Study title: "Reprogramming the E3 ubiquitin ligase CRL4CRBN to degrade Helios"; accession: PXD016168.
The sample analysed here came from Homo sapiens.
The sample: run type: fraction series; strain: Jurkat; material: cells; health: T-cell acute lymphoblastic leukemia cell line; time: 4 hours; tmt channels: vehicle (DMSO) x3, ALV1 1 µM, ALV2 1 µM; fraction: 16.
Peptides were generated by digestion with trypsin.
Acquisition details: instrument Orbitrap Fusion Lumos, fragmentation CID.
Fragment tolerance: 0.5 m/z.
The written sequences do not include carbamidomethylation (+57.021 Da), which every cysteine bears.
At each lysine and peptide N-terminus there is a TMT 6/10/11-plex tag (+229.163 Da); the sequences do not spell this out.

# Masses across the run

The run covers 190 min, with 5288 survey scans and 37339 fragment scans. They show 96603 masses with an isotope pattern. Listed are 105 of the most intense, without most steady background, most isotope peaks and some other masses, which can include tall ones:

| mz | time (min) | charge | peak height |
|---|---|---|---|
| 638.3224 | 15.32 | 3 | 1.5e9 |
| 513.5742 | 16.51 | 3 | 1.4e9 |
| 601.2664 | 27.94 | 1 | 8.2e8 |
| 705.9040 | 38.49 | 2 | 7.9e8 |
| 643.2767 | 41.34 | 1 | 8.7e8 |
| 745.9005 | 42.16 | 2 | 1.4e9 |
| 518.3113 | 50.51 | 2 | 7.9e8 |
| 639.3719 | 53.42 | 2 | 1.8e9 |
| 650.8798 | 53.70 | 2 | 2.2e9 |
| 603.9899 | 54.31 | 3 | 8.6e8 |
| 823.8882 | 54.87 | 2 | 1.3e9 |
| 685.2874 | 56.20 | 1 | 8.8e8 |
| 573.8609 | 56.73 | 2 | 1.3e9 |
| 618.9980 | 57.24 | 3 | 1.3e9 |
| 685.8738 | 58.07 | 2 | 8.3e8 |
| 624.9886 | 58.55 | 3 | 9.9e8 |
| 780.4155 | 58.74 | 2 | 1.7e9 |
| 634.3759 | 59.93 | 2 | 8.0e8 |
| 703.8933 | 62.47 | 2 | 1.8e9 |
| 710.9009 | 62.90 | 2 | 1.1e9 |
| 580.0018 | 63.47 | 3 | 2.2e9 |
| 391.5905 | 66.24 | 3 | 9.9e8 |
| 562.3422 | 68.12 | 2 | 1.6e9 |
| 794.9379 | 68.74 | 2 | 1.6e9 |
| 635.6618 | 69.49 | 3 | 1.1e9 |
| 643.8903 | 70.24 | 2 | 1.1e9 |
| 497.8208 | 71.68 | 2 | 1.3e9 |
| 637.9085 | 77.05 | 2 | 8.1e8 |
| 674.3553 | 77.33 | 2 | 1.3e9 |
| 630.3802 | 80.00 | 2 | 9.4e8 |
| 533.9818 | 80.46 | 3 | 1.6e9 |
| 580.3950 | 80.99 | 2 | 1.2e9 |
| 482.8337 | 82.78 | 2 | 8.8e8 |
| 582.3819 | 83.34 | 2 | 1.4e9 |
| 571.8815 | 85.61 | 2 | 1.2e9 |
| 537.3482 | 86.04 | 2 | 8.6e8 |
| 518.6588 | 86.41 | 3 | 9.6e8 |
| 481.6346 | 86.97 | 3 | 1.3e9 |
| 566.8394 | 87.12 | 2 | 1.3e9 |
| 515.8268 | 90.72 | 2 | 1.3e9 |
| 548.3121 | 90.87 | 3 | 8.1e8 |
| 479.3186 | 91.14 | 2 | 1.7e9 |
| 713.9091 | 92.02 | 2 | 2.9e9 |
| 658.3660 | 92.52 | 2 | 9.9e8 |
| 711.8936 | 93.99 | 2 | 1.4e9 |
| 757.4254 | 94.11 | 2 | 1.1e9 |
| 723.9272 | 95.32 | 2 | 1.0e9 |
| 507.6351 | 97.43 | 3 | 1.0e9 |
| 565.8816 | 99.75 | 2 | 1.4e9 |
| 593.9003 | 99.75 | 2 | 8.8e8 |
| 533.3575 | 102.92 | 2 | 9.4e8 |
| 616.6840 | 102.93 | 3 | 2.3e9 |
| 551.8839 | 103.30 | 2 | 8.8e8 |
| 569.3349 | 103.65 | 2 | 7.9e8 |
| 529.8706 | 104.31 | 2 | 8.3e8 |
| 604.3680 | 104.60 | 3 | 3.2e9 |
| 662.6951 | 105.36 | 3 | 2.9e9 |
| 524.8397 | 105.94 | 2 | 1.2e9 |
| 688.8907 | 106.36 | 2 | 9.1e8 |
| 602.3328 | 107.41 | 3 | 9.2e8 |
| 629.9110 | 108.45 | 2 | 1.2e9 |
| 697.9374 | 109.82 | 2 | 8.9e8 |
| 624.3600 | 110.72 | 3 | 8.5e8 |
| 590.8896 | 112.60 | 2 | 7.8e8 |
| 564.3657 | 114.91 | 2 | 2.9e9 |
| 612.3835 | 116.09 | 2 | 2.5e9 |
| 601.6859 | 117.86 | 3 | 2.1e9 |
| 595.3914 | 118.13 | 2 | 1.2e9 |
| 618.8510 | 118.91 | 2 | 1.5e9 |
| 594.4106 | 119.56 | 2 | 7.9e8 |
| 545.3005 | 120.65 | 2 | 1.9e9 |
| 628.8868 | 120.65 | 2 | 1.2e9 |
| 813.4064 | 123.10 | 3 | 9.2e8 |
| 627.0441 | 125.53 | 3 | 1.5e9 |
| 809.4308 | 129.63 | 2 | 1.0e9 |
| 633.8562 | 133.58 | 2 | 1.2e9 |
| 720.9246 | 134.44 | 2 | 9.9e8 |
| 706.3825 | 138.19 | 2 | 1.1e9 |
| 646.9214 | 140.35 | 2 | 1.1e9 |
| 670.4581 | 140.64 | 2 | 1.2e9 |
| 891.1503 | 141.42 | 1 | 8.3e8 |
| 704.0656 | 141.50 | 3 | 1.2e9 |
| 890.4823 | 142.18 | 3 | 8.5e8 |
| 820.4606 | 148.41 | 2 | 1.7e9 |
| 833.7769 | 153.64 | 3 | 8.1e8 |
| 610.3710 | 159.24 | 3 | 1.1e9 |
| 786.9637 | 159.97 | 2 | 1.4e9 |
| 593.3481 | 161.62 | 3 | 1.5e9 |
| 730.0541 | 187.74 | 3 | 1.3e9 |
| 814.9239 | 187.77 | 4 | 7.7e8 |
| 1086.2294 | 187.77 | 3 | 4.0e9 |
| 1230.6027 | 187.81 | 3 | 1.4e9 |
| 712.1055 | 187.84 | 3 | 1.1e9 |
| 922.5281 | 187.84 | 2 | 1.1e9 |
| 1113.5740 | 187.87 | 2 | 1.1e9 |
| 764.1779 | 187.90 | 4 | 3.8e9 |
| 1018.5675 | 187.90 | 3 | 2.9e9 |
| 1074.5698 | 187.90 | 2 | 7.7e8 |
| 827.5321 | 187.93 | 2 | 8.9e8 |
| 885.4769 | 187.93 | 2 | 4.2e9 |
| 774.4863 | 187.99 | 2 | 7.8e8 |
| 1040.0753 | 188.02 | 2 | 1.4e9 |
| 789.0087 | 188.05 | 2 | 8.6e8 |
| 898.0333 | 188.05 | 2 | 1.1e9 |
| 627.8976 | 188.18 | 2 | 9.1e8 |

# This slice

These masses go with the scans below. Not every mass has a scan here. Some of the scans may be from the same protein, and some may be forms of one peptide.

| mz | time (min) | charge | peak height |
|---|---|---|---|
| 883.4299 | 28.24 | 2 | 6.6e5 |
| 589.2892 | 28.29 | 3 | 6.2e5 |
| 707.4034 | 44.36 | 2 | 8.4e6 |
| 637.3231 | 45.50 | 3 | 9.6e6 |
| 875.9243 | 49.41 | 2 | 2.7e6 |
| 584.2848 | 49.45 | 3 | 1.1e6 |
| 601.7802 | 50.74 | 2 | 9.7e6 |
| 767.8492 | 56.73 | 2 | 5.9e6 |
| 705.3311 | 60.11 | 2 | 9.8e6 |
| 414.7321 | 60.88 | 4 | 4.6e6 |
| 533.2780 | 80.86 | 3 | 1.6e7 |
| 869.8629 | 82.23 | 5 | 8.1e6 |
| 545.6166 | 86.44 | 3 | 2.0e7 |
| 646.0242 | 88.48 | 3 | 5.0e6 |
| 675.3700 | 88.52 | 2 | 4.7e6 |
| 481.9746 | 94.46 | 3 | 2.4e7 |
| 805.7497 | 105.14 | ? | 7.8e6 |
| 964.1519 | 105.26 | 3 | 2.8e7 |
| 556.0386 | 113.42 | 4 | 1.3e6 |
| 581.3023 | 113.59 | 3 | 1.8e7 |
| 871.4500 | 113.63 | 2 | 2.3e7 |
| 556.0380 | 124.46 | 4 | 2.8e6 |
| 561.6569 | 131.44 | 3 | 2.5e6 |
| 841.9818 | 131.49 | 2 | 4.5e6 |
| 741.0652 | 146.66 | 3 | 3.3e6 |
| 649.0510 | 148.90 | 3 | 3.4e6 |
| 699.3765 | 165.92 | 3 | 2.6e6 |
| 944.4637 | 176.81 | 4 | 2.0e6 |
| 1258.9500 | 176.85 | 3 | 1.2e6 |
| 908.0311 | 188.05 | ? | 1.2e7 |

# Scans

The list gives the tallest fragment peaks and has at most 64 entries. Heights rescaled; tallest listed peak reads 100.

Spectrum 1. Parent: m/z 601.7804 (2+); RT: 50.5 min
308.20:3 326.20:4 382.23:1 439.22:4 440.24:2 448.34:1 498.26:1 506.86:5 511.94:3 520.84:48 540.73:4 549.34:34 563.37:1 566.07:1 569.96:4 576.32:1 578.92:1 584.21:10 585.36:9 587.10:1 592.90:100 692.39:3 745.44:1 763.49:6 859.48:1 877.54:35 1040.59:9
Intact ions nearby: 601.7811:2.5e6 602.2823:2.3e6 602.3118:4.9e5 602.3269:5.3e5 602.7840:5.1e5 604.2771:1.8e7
Call: AFDEANYGS, probability 99%
Interpreted peaks: 592.90 = parent-H2O 2+, 877.54 = b6, 1040.59 = b7, 763.49 = b5, 326.20 = y3, 308.20 = y3-H2O, 692.39 = b4, 859.48 = b6-H2O, 448.34 = b2, 563.37 = b3, 745.44 = b5-H2O

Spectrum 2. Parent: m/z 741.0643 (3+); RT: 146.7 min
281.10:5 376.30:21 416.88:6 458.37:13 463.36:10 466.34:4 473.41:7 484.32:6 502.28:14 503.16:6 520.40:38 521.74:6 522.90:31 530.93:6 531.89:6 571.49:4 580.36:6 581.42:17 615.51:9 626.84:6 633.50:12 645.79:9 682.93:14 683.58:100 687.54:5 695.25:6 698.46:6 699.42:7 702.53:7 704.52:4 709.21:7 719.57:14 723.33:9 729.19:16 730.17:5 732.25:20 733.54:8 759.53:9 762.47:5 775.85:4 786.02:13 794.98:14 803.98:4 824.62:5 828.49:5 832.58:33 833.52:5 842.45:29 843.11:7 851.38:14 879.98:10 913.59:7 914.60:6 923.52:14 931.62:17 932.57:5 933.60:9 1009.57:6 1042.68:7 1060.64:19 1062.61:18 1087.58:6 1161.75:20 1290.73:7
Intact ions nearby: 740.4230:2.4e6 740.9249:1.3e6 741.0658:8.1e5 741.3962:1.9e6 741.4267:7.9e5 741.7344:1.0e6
Call: M(+15.99)LGQQEM(+15.99)LPLWQEK, probability 35%
Interpreted peaks: 376.30 = y1, 794.98 = b11 2+, 786.02 = b11-H2O 2+, 633.50 = y3, 645.79 = y8 2+ or b9 2+, 615.51 = y3-H2O

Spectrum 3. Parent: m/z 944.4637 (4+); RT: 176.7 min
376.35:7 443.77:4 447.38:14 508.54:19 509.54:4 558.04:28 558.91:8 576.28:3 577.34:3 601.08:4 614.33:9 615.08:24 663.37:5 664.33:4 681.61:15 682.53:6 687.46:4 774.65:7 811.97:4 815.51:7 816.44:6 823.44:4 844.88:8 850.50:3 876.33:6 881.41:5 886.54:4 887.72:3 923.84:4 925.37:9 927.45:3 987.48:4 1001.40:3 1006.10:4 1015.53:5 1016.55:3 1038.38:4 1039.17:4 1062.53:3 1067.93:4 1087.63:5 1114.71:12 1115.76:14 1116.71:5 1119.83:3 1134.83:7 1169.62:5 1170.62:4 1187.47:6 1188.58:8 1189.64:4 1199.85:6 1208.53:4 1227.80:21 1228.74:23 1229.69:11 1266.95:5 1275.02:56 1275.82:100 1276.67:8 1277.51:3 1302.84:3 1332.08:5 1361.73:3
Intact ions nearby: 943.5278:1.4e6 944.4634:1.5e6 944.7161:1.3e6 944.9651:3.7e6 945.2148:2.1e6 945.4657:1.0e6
Call: QESLQAEVIPDPM(+15.99)EGEQTWPTEEELSEAK, probability 90%
Interpreted peaks: 1275.02 = y20 2+, 558.04 = b8 2+, 1227.80 = b9, 508.54 = b7 2+, 681.61 = y10 2+, 447.38 = y2, 1114.71 = b8 or b18 2+, 614.33 = b9 2+, 376.35 = y1, 815.51 = b5, 663.37 = y4, 1015.53 = b7, 886.54 = b6, 687.46 = b4, 1361.73 = y10

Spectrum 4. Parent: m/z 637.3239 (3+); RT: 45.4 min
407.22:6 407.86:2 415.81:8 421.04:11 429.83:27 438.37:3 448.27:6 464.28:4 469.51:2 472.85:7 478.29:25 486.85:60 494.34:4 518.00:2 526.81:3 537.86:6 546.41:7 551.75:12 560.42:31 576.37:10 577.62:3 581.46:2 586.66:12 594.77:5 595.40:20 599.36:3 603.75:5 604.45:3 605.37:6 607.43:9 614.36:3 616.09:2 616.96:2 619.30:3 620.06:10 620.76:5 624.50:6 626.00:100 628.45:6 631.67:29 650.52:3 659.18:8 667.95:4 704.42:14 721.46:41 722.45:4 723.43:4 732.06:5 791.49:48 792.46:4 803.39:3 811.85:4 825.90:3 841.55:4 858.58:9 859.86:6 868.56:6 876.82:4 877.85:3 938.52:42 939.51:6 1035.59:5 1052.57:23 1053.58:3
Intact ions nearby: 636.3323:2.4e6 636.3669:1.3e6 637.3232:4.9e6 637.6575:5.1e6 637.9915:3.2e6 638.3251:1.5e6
Call: TYINHNFSQQCLR, probability 99%
Interpreted peaks: 486.85 = b6 2+, 791.49 = y6, 938.52 = y7, 721.46 = b4, 560.42 = b7 2+, 631.67 = parent-H2O 3+, 429.83 = b5 2+, 1052.57 = y8, 704.42 = y5, 551.75 = b7-H2O 2+ or b7-NH3 2+, 576.37 = y4, 858.58 = b5, 607.43 = b3, 939.51 = y7 M+1, 448.27 = y3, 868.56 = b12 2+, 732.06 = b10 2+, 494.34 = b2, 841.55 = b5-NH3, 667.95 = b9 2+, 792.46 = y6 M+1, 722.45 = b4 M+1, 1053.58 = y8 M+1, 526.81 = y8 2+

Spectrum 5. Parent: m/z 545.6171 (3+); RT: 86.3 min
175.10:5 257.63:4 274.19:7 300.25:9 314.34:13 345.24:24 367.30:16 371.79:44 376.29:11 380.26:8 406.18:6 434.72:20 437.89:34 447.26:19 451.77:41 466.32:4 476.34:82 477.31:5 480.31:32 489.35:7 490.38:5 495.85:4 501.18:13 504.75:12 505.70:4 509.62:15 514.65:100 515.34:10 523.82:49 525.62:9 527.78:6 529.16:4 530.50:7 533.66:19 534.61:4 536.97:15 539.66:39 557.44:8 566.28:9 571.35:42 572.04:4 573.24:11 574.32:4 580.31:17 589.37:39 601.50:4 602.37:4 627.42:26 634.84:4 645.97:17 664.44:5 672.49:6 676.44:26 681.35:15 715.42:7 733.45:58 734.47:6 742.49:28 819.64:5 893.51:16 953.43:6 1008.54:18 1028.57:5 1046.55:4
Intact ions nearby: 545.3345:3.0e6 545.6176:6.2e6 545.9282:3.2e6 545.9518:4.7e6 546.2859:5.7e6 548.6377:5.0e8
Call: HFLDCGSIMAVR, probability 99%
Interpreted peaks: 476.34 = y4, 733.45 = y7, 523.82 = b7 2+, 371.79 = b4 2+, 571.35 = y5-H2O or b8-H2O 2+, 451.77 = b5 2+, 589.37 = y5, 539.66 = parent-H2O 3+, 480.31 = b6 2+, 742.49 = b4, 627.42 = b3, 676.44 = y6, 345.24 = y3, 447.26 = y8 2+, 1008.54 = y9, 645.97 = b9 2+, 580.31 = b8 2+, 893.51 = y8, 367.30 = b1 or y7 2+, 681.35 = b10 2+, 314.34 = b3 2+, 504.75 = y9 2+, 274.19 = y2, 715.42 = y7-H2O, 734.47 = y7 M+1, 672.49 = b10-H2O 2+, 477.31 = y4 M+1, 1028.57 = b7-H2O, 175.10 = y1, 495.85 = y9-H2O 2+, 634.84 = y11 2+, 1046.55 = b7

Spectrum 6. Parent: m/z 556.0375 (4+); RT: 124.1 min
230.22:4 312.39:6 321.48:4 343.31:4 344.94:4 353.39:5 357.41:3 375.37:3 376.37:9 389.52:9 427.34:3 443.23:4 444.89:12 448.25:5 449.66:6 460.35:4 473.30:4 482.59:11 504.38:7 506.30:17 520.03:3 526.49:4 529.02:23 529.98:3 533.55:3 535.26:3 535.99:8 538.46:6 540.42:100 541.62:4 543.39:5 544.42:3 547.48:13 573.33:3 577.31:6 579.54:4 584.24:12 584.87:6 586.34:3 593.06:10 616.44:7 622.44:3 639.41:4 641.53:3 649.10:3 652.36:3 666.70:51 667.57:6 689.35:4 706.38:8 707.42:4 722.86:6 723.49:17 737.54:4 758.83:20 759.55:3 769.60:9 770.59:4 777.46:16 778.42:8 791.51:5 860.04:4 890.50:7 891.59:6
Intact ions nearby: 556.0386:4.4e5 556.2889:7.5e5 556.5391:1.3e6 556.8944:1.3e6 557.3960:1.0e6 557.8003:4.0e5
Call: AM(+15.99)EEALFQHFMHQK, probability 99%
Interpreted peaks: 666.70 = y8 2+, 529.02 = y6 2+, 758.83 = y10 2+, 506.30 = y10 3+, 777.46 = b5, 444.89 = y8 3+, 482.59 = y9 3+, 593.06 = y7 2+, 376.37 = y1, 706.38 = b4, 778.42 = b5 M+1, 890.50 = b6, 504.38 = y2, 577.31 = b3, 448.25 = b2, 707.42 = b4 M+1, 641.53 = y3

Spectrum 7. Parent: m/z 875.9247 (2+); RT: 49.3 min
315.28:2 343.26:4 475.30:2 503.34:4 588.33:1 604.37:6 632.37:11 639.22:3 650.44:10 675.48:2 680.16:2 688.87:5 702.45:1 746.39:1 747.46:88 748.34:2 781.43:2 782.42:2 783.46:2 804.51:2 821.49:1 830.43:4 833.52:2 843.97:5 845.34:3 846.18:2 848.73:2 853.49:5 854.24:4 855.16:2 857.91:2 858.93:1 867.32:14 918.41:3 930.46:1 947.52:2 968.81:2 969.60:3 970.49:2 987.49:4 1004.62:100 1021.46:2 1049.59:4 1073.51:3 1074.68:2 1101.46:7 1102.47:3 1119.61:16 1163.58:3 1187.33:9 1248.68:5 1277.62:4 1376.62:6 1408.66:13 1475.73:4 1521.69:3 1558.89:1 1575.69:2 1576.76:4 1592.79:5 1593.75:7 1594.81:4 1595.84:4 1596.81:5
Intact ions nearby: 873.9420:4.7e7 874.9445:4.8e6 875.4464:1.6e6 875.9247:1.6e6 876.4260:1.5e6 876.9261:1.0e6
Call: LCEN(+0.98)GNMNNVVTR, probability 99%
Interpreted peaks: 1004.62 = y9, 747.46 = b4, 1119.61 = y10, 867.32 = parent-H2O 2+, 1408.66 = y12, 632.37 = b3, 1376.62 = b10, 604.37 = a3, 1248.68 = y11, 987.49 = y9-NH3, 503.34 = b2, 343.26 = b1, 1277.62 = b9, 1475.73 = b11, 1049.59 = b7, 1576.76 = b12, 918.41 = b6, 1163.58 = b8, 804.51 = b5, 748.34 = b4 M+1, 833.52 = y7, 947.52 = y8, 475.30 = a2, 315.28 = a1

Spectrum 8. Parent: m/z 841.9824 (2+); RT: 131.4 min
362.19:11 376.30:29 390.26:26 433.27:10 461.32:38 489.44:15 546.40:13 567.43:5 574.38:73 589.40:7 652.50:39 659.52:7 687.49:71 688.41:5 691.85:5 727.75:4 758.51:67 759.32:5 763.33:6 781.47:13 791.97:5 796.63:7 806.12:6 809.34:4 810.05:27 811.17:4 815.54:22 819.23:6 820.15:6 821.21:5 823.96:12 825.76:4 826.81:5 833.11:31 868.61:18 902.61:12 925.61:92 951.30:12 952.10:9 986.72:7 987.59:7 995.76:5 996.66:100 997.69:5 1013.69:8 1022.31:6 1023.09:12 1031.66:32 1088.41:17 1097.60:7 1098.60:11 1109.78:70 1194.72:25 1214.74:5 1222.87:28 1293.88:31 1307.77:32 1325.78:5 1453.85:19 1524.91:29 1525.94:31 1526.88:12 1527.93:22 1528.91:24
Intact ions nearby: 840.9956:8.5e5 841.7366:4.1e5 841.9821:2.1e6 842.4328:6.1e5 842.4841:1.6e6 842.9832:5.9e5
Call: CALLAGSEYLK, probability 99%
Interpreted peaks: 996.66 = y7, 925.61 = y6, 574.38 = b3, 687.49 = b4, 1109.78 = y8, 758.51 = b5, 652.50 = y3, 461.32 = b2, 1307.77 = b10, 1031.66 = b8, 833.11 = parent-H2O 2+, 1293.88 = y10, 376.30 = y1, 1222.87 = y9, 390.26 = b1, 1194.72 = b9, 815.54 = b6, 868.61 = y5, 489.44 = y2, 781.47 = y4, 546.40 = a3, 902.61 = b7, 362.19 = a1, 433.27 = a2, 1013.69 = b8-H2O, 659.52 = a4, 759.32 = b5 M+1, 688.41 = b4 M+1, 997.69 = y7 M+1

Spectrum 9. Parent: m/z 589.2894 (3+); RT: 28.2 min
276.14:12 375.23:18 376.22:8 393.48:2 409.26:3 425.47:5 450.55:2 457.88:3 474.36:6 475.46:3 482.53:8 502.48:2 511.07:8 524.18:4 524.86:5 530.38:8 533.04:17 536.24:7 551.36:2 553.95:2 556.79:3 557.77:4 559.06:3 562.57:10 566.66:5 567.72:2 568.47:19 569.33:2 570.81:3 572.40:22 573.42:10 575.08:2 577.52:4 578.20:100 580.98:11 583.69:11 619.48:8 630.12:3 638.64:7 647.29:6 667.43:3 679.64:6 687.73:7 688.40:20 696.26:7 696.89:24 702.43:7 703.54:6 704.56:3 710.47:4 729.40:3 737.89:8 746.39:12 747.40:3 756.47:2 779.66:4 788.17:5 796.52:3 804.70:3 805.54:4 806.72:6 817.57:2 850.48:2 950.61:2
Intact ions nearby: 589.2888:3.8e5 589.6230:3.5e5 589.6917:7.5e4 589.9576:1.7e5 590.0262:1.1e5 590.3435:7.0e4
Call: LCENGNM(+15.99)NNVVTR, probability 99%
Interpreted peaks: 375.23 = y3, 533.04 = b7 2+, 746.39 = b4, 276.14 = y2, 583.69 = parent-H2O 3+, 580.98 = b8-H2O 2+, 482.53 = y8 2+, 702.43 = y6, 474.36 = y4, 747.40 = b4 M+1

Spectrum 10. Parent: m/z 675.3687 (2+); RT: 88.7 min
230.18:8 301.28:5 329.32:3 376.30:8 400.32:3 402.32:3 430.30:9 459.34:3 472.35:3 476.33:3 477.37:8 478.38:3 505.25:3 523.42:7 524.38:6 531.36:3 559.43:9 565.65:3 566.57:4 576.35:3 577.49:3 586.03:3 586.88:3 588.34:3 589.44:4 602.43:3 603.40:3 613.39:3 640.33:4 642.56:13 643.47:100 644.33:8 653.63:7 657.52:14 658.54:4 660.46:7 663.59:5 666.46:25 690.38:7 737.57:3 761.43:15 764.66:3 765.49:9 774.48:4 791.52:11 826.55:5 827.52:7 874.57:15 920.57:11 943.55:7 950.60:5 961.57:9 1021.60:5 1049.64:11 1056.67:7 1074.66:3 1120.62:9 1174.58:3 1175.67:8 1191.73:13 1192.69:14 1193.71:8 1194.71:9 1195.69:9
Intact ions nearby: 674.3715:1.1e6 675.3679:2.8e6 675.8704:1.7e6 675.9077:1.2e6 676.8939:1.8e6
Call: AEEMALSLTR, probability 99%
Interpreted peaks: 643.47 = y6-NH3, 666.46 = parent-H2O 2+, 761.43 = b5, 874.57 = b6, 642.56 = y6-H2O, 920.57 = y8, 791.52 = y7, 1049.64 = y9, 559.43 = b3, 961.57 = b7, 430.30 = b2, 644.33 = y6-NH3 M+1, 1175.67 = b9, 1056.67 = b8-H2O, 943.55 = b7-H2O, 660.46 = y6, 690.38 = b4, 301.28 = b1, 774.48 = y7-NH3, 589.44 = y5, 531.36 = a3, 476.33 = y4, 1074.66 = b8, 402.32 = a2, 459.34 = y4-NH3

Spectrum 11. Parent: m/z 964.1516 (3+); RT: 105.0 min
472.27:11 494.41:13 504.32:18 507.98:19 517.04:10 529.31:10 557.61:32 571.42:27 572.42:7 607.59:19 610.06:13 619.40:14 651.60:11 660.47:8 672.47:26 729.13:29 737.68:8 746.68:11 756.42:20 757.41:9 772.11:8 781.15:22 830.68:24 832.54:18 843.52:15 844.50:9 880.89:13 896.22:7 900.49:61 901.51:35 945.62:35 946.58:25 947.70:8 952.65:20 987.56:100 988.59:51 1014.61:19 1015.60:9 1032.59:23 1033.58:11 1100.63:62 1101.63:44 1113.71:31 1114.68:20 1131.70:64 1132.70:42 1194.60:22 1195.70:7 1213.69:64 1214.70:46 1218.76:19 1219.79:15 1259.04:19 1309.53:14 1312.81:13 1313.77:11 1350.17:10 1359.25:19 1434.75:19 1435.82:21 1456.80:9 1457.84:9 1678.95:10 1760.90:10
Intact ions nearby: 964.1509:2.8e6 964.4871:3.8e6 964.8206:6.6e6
Call: NQVTCLSVSTDGSVLLSGSHDETVR, probability 99%
Interpreted peaks: 987.56 = y9, 1213.69 = y11, 1131.70 = b8, 1100.63 = y10, 900.49 = y8, 988.59 = y9 M+1, 1214.70 = y11 M+1, 1101.63 = y10 M+1, 1132.70 = b8 M+1, 901.51 = y8 M+1, 945.62 = b6, 1113.71 = b8-H2O, 729.13 = y14 2+, 571.42 = b3, 672.47 = b4, 946.58 = b6 M+1, 830.68 = b14-H2O 2+, 1032.59 = b7, 781.15 = b13-H2O 2+, 1435.82 = b11 M+1, 756.42 = y6, 952.65 = b16 2+, 1014.61 = b7-H2O, 607.59 = y11 2+, 1434.75 = b11, 1218.76 = b9, 1259.04 = b22 2+, 832.54 = b5, 504.32 = y4, 843.52 = y7, 1219.79 = b9 M+1, 619.40 = y5, 1309.53 = b23 2+, 494.41 = y9 2+, 1312.81 = y12, 880.89 = y17 2+, 610.06 = b9 2+, 1033.58 = b7 M+1, 472.27 = b2, 746.68 = b12 2+, 1313.77 = y12 M+1, 757.41 = y6 M+1, 1456.80 = y14, 1457.84 = y14 M+1, 844.50 = y7 M+1, 737.68 = b12-H2O 2+, 660.47 = b10 2+, 572.42 = b3 M+1, 896.22 = b15 2+

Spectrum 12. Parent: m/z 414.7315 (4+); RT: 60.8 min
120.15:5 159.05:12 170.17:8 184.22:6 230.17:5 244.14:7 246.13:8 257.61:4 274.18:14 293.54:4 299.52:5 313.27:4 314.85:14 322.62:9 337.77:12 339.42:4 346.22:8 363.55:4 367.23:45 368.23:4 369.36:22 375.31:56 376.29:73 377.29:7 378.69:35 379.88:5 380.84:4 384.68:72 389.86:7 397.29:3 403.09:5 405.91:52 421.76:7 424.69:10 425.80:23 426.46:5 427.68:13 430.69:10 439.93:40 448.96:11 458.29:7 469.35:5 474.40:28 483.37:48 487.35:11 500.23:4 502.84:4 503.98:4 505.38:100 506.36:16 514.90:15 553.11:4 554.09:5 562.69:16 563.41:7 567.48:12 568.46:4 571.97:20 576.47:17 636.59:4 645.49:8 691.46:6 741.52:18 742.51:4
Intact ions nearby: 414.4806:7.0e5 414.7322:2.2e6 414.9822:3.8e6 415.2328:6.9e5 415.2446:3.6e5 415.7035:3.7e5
Call: HFNIHSWEK, probability 99%
Interpreted peaks: 505.38 = y2, 376.29 = y1, 384.68 = b7 3+, 483.37 = b6 2+, 367.23 = b1, 439.93 = b5 2+, 474.40 = b6-H2O 2+, 571.97 = y7 2+, 741.52 = b4, 576.47 = b7 2+, 506.36 = y2 M+1, 514.90 = y6 2+, 314.85 = b3 2+, 427.68 = b8 3+, 159.05 = W immonium, 567.48 = b7-H2O 2+, 487.35 = y2-H2O, 430.69 = y8 3+ or b5-H2O 2+, 322.62 = b6 3+, 645.49 = y8 2+, 389.86 = y4 2+, 377.29 = y1 M+1, 458.29 = y5 2+, 691.46 = y3, 120.15 = F immonium, 368.23 = b1 M+1, 742.51 = b4 M+1

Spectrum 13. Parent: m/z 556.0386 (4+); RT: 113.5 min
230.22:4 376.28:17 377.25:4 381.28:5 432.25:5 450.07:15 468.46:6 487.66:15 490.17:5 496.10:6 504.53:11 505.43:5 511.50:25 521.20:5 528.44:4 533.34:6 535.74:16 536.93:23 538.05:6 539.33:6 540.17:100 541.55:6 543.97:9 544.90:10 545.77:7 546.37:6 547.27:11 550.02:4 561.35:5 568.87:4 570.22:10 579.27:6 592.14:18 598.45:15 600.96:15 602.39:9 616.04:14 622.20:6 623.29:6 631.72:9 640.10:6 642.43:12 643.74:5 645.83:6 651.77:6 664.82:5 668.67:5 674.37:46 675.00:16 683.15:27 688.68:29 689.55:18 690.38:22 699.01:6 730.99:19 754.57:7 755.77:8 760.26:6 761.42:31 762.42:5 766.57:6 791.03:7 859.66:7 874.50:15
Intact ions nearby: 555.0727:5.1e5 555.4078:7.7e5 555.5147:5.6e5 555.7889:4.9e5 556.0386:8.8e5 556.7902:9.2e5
Call: AMEEALFQHFM(+15.99)HQK, probability 99%
Interpreted peaks: 674.37 = y8 2+, 761.42 = b5, 511.50 = b7 2+ or y10 3+, 536.93 = y6 2+, 690.38 = b4, 730.99 = y9 2+, 376.28 = y1, 450.07 = y8 3+, 600.96 = y7 2+, 487.66 = y9 3+, 874.50 = b6, 616.04 = b13 3+, 791.03 = b11 2+, 766.57 = y10 2+, 533.34 = a3, 762.42 = b5 M+1, 561.35 = b3, 432.25 = b2, 377.25 = y1 M+1

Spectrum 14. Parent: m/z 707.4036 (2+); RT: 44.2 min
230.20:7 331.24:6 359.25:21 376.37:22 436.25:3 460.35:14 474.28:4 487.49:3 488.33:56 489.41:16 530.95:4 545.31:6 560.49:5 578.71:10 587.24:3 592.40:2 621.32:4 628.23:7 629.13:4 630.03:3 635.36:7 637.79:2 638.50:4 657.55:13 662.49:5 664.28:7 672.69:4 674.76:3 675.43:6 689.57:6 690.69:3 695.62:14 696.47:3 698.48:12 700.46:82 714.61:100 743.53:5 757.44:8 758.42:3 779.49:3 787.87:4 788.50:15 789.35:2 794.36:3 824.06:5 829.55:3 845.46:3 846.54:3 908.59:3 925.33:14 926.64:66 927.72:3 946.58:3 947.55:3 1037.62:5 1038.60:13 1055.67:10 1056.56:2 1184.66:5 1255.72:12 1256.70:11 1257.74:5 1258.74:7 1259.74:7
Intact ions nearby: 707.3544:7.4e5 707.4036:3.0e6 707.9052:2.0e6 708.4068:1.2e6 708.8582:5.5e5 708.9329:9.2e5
Call: EEPDGPALK, probability 99%
Interpreted peaks: 714.61 = y5, 700.46 = b4, 926.64 = y7, 488.33 = b2, 376.37 = y1, 359.25 = b1, 489.41 = y2, 460.35 = a2, 1038.60 = b8, 657.55 = y4, 698.48 = parent-H2O 2+, 1055.67 = y8, 757.44 = b5, 331.24 = a1, 1037.62 = y8-H2O, 560.49 = y3, 758.42 = b5 M+1, 829.55 = y6, 927.72 = y7 M+1, 908.59 = y7-H2O, 1056.56 = y8 M+1

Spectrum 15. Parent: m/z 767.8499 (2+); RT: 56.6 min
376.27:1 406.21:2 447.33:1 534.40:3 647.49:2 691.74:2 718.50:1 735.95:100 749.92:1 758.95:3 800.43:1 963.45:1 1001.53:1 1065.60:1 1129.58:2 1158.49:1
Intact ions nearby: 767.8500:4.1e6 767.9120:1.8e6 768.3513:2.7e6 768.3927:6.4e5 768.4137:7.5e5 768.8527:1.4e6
Call: M(+15.99)YMESLEACR, probability 85%
Interpreted peaks: 758.95 = parent-H2O 2+, 1129.58 = b7, 406.21 = y3

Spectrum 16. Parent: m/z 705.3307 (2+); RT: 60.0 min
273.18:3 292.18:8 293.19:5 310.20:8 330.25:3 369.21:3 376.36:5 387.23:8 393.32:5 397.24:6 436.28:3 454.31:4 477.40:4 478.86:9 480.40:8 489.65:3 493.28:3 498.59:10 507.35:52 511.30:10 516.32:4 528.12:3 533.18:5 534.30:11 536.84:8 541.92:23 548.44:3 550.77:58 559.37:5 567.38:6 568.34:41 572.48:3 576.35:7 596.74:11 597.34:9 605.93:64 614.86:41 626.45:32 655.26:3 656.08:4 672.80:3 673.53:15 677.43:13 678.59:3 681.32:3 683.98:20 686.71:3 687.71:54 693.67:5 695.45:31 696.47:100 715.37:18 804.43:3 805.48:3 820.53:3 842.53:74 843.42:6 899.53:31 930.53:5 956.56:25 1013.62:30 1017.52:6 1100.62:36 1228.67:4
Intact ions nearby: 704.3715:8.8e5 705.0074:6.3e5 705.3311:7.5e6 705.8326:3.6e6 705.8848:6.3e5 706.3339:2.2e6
Call: YSSQFGGGSQY, probability 99%
Interpreted peaks: 696.47 = parent-H2O 2+, 842.53 = b5, 568.34 = y6, 1100.62 = b9, 695.45 = b4, 899.53 = b6, 1013.62 = b8, 956.56 = b7, 715.37 = y7, 677.43 = b4-H2O, 511.30 = y5, 310.20 = y2, 480.40 = b2, 292.18 = y2-H2O, 567.38 = b3, 397.24 = y3, 1017.52 = y10, 393.32 = b1, 930.53 = y9, 454.31 = y4, 1228.67 = b10, 436.28 = y4-H2O, 678.59 = b4-H2O M+1, 493.28 = y5-H2O

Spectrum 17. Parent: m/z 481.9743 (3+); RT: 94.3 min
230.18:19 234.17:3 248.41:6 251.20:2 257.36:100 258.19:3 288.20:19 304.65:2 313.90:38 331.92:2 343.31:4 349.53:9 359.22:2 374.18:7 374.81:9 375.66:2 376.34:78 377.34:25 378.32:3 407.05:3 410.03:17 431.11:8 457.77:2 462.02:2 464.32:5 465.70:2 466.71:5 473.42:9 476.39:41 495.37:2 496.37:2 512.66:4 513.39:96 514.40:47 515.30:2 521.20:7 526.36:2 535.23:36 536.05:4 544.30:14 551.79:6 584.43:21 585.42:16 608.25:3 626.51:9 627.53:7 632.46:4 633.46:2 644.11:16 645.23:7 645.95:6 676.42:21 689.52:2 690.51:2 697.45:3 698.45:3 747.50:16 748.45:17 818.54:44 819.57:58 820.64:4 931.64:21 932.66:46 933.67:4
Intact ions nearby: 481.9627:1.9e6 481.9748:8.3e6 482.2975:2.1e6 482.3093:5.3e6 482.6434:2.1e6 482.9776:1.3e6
Call: LGIAYAIHK, probability 99%
Interpreted peaks: 257.36 = y2 2+ or b3 2+, 513.39 = y2 or b3, 376.34 = y1, 818.54 = b6, 476.39 = parent-H2O 3+, 313.90 = y3 2+, 535.23 = b8 2+, 377.34 = y1 M+1, 931.64 = y6 or b7, 584.43 = b4, 410.03 = b6 2+, 747.50 = b5, 349.53 = y4 2+, 626.51 = y3, 343.31 = b1, 697.45 = y4

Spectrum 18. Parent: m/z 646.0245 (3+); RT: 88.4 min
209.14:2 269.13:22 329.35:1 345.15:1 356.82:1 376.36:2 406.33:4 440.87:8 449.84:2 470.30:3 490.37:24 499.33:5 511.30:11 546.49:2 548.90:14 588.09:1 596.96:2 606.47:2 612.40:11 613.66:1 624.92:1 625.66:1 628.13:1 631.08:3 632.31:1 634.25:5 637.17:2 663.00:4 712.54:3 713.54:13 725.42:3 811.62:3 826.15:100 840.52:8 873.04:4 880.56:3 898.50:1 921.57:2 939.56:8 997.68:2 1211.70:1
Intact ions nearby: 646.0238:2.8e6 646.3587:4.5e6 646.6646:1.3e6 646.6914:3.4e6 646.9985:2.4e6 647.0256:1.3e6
Call: not identified

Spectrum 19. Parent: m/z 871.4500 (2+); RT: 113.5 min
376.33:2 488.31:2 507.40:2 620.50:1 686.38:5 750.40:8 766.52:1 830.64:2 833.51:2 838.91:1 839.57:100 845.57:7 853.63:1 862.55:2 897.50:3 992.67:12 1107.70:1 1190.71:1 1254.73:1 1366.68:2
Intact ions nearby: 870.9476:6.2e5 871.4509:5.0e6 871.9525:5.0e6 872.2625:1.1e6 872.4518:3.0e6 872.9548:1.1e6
Call: EEM(+15.99)DFPQLMK, probability 99%
Interpreted peaks: 992.67 = y6, 750.40 = b4, 845.57 = y5, 897.50 = b5, 376.33 = y1, 488.31 = b2, 507.40 = y2, 620.50 = y3

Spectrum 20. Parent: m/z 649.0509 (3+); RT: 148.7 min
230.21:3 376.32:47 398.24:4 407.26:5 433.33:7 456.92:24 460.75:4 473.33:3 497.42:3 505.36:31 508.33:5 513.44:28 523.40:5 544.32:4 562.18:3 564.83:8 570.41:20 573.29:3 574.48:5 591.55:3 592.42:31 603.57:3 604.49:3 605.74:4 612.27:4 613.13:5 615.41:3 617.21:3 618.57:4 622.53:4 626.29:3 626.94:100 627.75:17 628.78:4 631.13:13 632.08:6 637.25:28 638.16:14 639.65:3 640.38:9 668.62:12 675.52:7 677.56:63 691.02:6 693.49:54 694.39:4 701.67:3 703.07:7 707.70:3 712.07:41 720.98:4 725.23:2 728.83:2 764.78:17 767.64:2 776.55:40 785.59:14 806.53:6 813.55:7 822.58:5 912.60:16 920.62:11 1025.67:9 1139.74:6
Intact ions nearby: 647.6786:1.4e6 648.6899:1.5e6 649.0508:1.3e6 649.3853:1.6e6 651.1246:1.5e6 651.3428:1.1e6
Call: NLSPTAVINITSEK, probability 99%
Interpreted peaks: 626.94 = b10 2+, 677.56 = b11 2+, 693.49 = y4, 376.32 = y1, 712.07 = b12-H2O 2+, 776.55 = b13-H2O 2+, 505.36 = y2, 592.42 = y3, 513.44 = b8 2+, 456.92 = b7 2+, 570.41 = b9 2+, 912.60 = b7, 785.59 = b13 2+, 668.62 = b11-H2O 2+, 920.62 = y6, 1025.67 = b8, 813.55 = b6, 675.52 = y4-H2O, 806.53 = y5, 1139.74 = b9, 574.48 = y3-H2O, 544.32 = b3, 720.98 = b12 2+, 694.39 = y4 M+1, 701.67 = y11 2+

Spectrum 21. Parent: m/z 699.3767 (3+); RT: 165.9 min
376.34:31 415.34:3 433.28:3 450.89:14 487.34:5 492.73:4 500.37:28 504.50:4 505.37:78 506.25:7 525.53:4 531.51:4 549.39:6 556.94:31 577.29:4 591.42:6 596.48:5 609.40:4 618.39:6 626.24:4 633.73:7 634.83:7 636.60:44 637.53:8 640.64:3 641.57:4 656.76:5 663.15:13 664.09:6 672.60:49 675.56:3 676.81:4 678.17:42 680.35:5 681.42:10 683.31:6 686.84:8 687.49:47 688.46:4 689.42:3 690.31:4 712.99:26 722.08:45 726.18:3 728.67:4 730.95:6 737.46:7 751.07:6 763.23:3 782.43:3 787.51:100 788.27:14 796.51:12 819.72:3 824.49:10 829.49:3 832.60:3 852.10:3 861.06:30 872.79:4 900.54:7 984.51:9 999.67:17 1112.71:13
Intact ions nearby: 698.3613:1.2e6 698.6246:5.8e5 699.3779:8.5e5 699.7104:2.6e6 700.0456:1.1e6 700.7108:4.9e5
Call: TEQLQAVLCSTMEK, probability 99%
Interpreted peaks: 787.51 = b12-H2O 2+, 505.37 = y2, 722.08 = b11-H2O 2+, 636.60 = y3 or b9 2+, 376.34 = y1, 556.94 = b8 2+, 861.06 = b13 2+, 500.37 = b7 2+, 999.67 = b7, 450.89 = b6 2+, 1112.71 = b8, 796.51 = b12 2+, 824.49 = y5, 984.51 = y6, 506.25 = y2 M+1, 737.46 = y4, 900.54 = b6, 618.39 = y3-H2O, 549.39 = y7 2+, 730.95 = b11 2+, 487.34 = y2-H2O, 829.49 = b5

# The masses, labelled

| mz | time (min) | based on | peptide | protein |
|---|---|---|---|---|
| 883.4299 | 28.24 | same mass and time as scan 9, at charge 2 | LCENGNM(+15.99)NNVVTR | USP15 |
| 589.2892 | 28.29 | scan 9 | LCENGNM(+15.99)NNVVTR | USP15 |
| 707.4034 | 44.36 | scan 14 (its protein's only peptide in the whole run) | EEPDGPALK | ZMIZ2 (rests on one peptide) |
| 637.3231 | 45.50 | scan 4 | TYINHNFSQQCLR | EIF3D |
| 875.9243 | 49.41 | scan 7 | LCEN(+0.98)GNMNNVVTR | USP15 |
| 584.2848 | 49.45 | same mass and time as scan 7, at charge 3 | LCEN(+0.98)GNMNNVVTR | USP15 |
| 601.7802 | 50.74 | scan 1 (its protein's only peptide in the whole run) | AFDEANYGS | TAF13 (rests on one peptide) |
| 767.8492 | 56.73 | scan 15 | M(+15.99)YMESLEACR | SP110 |
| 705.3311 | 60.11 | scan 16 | YSSQFGGGSQY | EIF3D |
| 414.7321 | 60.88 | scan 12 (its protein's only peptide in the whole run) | HFNIHSWEK | ZBTB33 (rests on one peptide) |
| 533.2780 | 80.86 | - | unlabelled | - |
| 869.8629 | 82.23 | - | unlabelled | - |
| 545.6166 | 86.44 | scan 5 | HFLDCGSIMAVR | RBM34 |
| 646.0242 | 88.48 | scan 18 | unlabelled | - |
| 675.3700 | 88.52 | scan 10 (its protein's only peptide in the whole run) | AEEMALSLTR | RBCK1 (rests on one peptide) |
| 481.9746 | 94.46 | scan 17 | LGIAYAIHK | SP110 |
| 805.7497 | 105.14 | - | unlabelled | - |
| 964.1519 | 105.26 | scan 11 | NQVTCLSVSTDGSVLLSGSHDETVR | WDR18 |
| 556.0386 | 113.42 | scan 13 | AMEEALFQHFM(+15.99)HQK | SP110 |
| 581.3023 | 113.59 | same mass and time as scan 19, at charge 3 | EEM(+15.99)DFPQLMK | EIF3D |
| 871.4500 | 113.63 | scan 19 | EEM(+15.99)DFPQLMK | EIF3D |
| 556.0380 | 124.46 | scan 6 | AM(+15.99)EEALFQHFMHQK | SP110 |
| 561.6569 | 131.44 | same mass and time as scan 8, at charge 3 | CALLAGSEYLK | EIF3D |
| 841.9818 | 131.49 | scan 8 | CALLAGSEYLK | EIF3D |
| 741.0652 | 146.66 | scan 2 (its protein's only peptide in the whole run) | M(+15.99)LGQQEM(+15.99)LPLWQEK (only a guess) | FAM178B, if the peptide is right (rests on one peptide) |
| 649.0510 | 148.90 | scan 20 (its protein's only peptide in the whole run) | NLSPTAVINITSEK | APBB2 (rests on one peptide) |
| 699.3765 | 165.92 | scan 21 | TEQLQAVLCSTMEK | WDR18 |
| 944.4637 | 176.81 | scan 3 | QESLQAEVIPDPM(+15.99)EGEQTWPTEEELSEAK | TSR1 |
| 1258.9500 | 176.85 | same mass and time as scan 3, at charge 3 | QESLQAEVIPDPM(+15.99)EGEQTWPTEEELSEAK | TSR1 |
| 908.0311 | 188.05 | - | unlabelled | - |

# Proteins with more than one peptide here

- Scans 4, 8, 16 and 19: 4 peptides of Eukaryotic translation initiation factor 3 subunit D (EIF3D, O15371). These scans cover residues 59-69, 172-181, 317-329 and 438-448 of its 548 residues.
- Scans 6, 13, 15 and 17: 3 peptides of Sp110 nuclear body protein (SP110, Q9HB58). These scans cover residues 7-29 and 47-56 of its 689 residues.
- Scans 11 and 21: 2 peptides of WD repeat-containing protein 18 (WDR18, Q9BV38). These scans cover residues 270-294 and 376-389 of its 432 residues.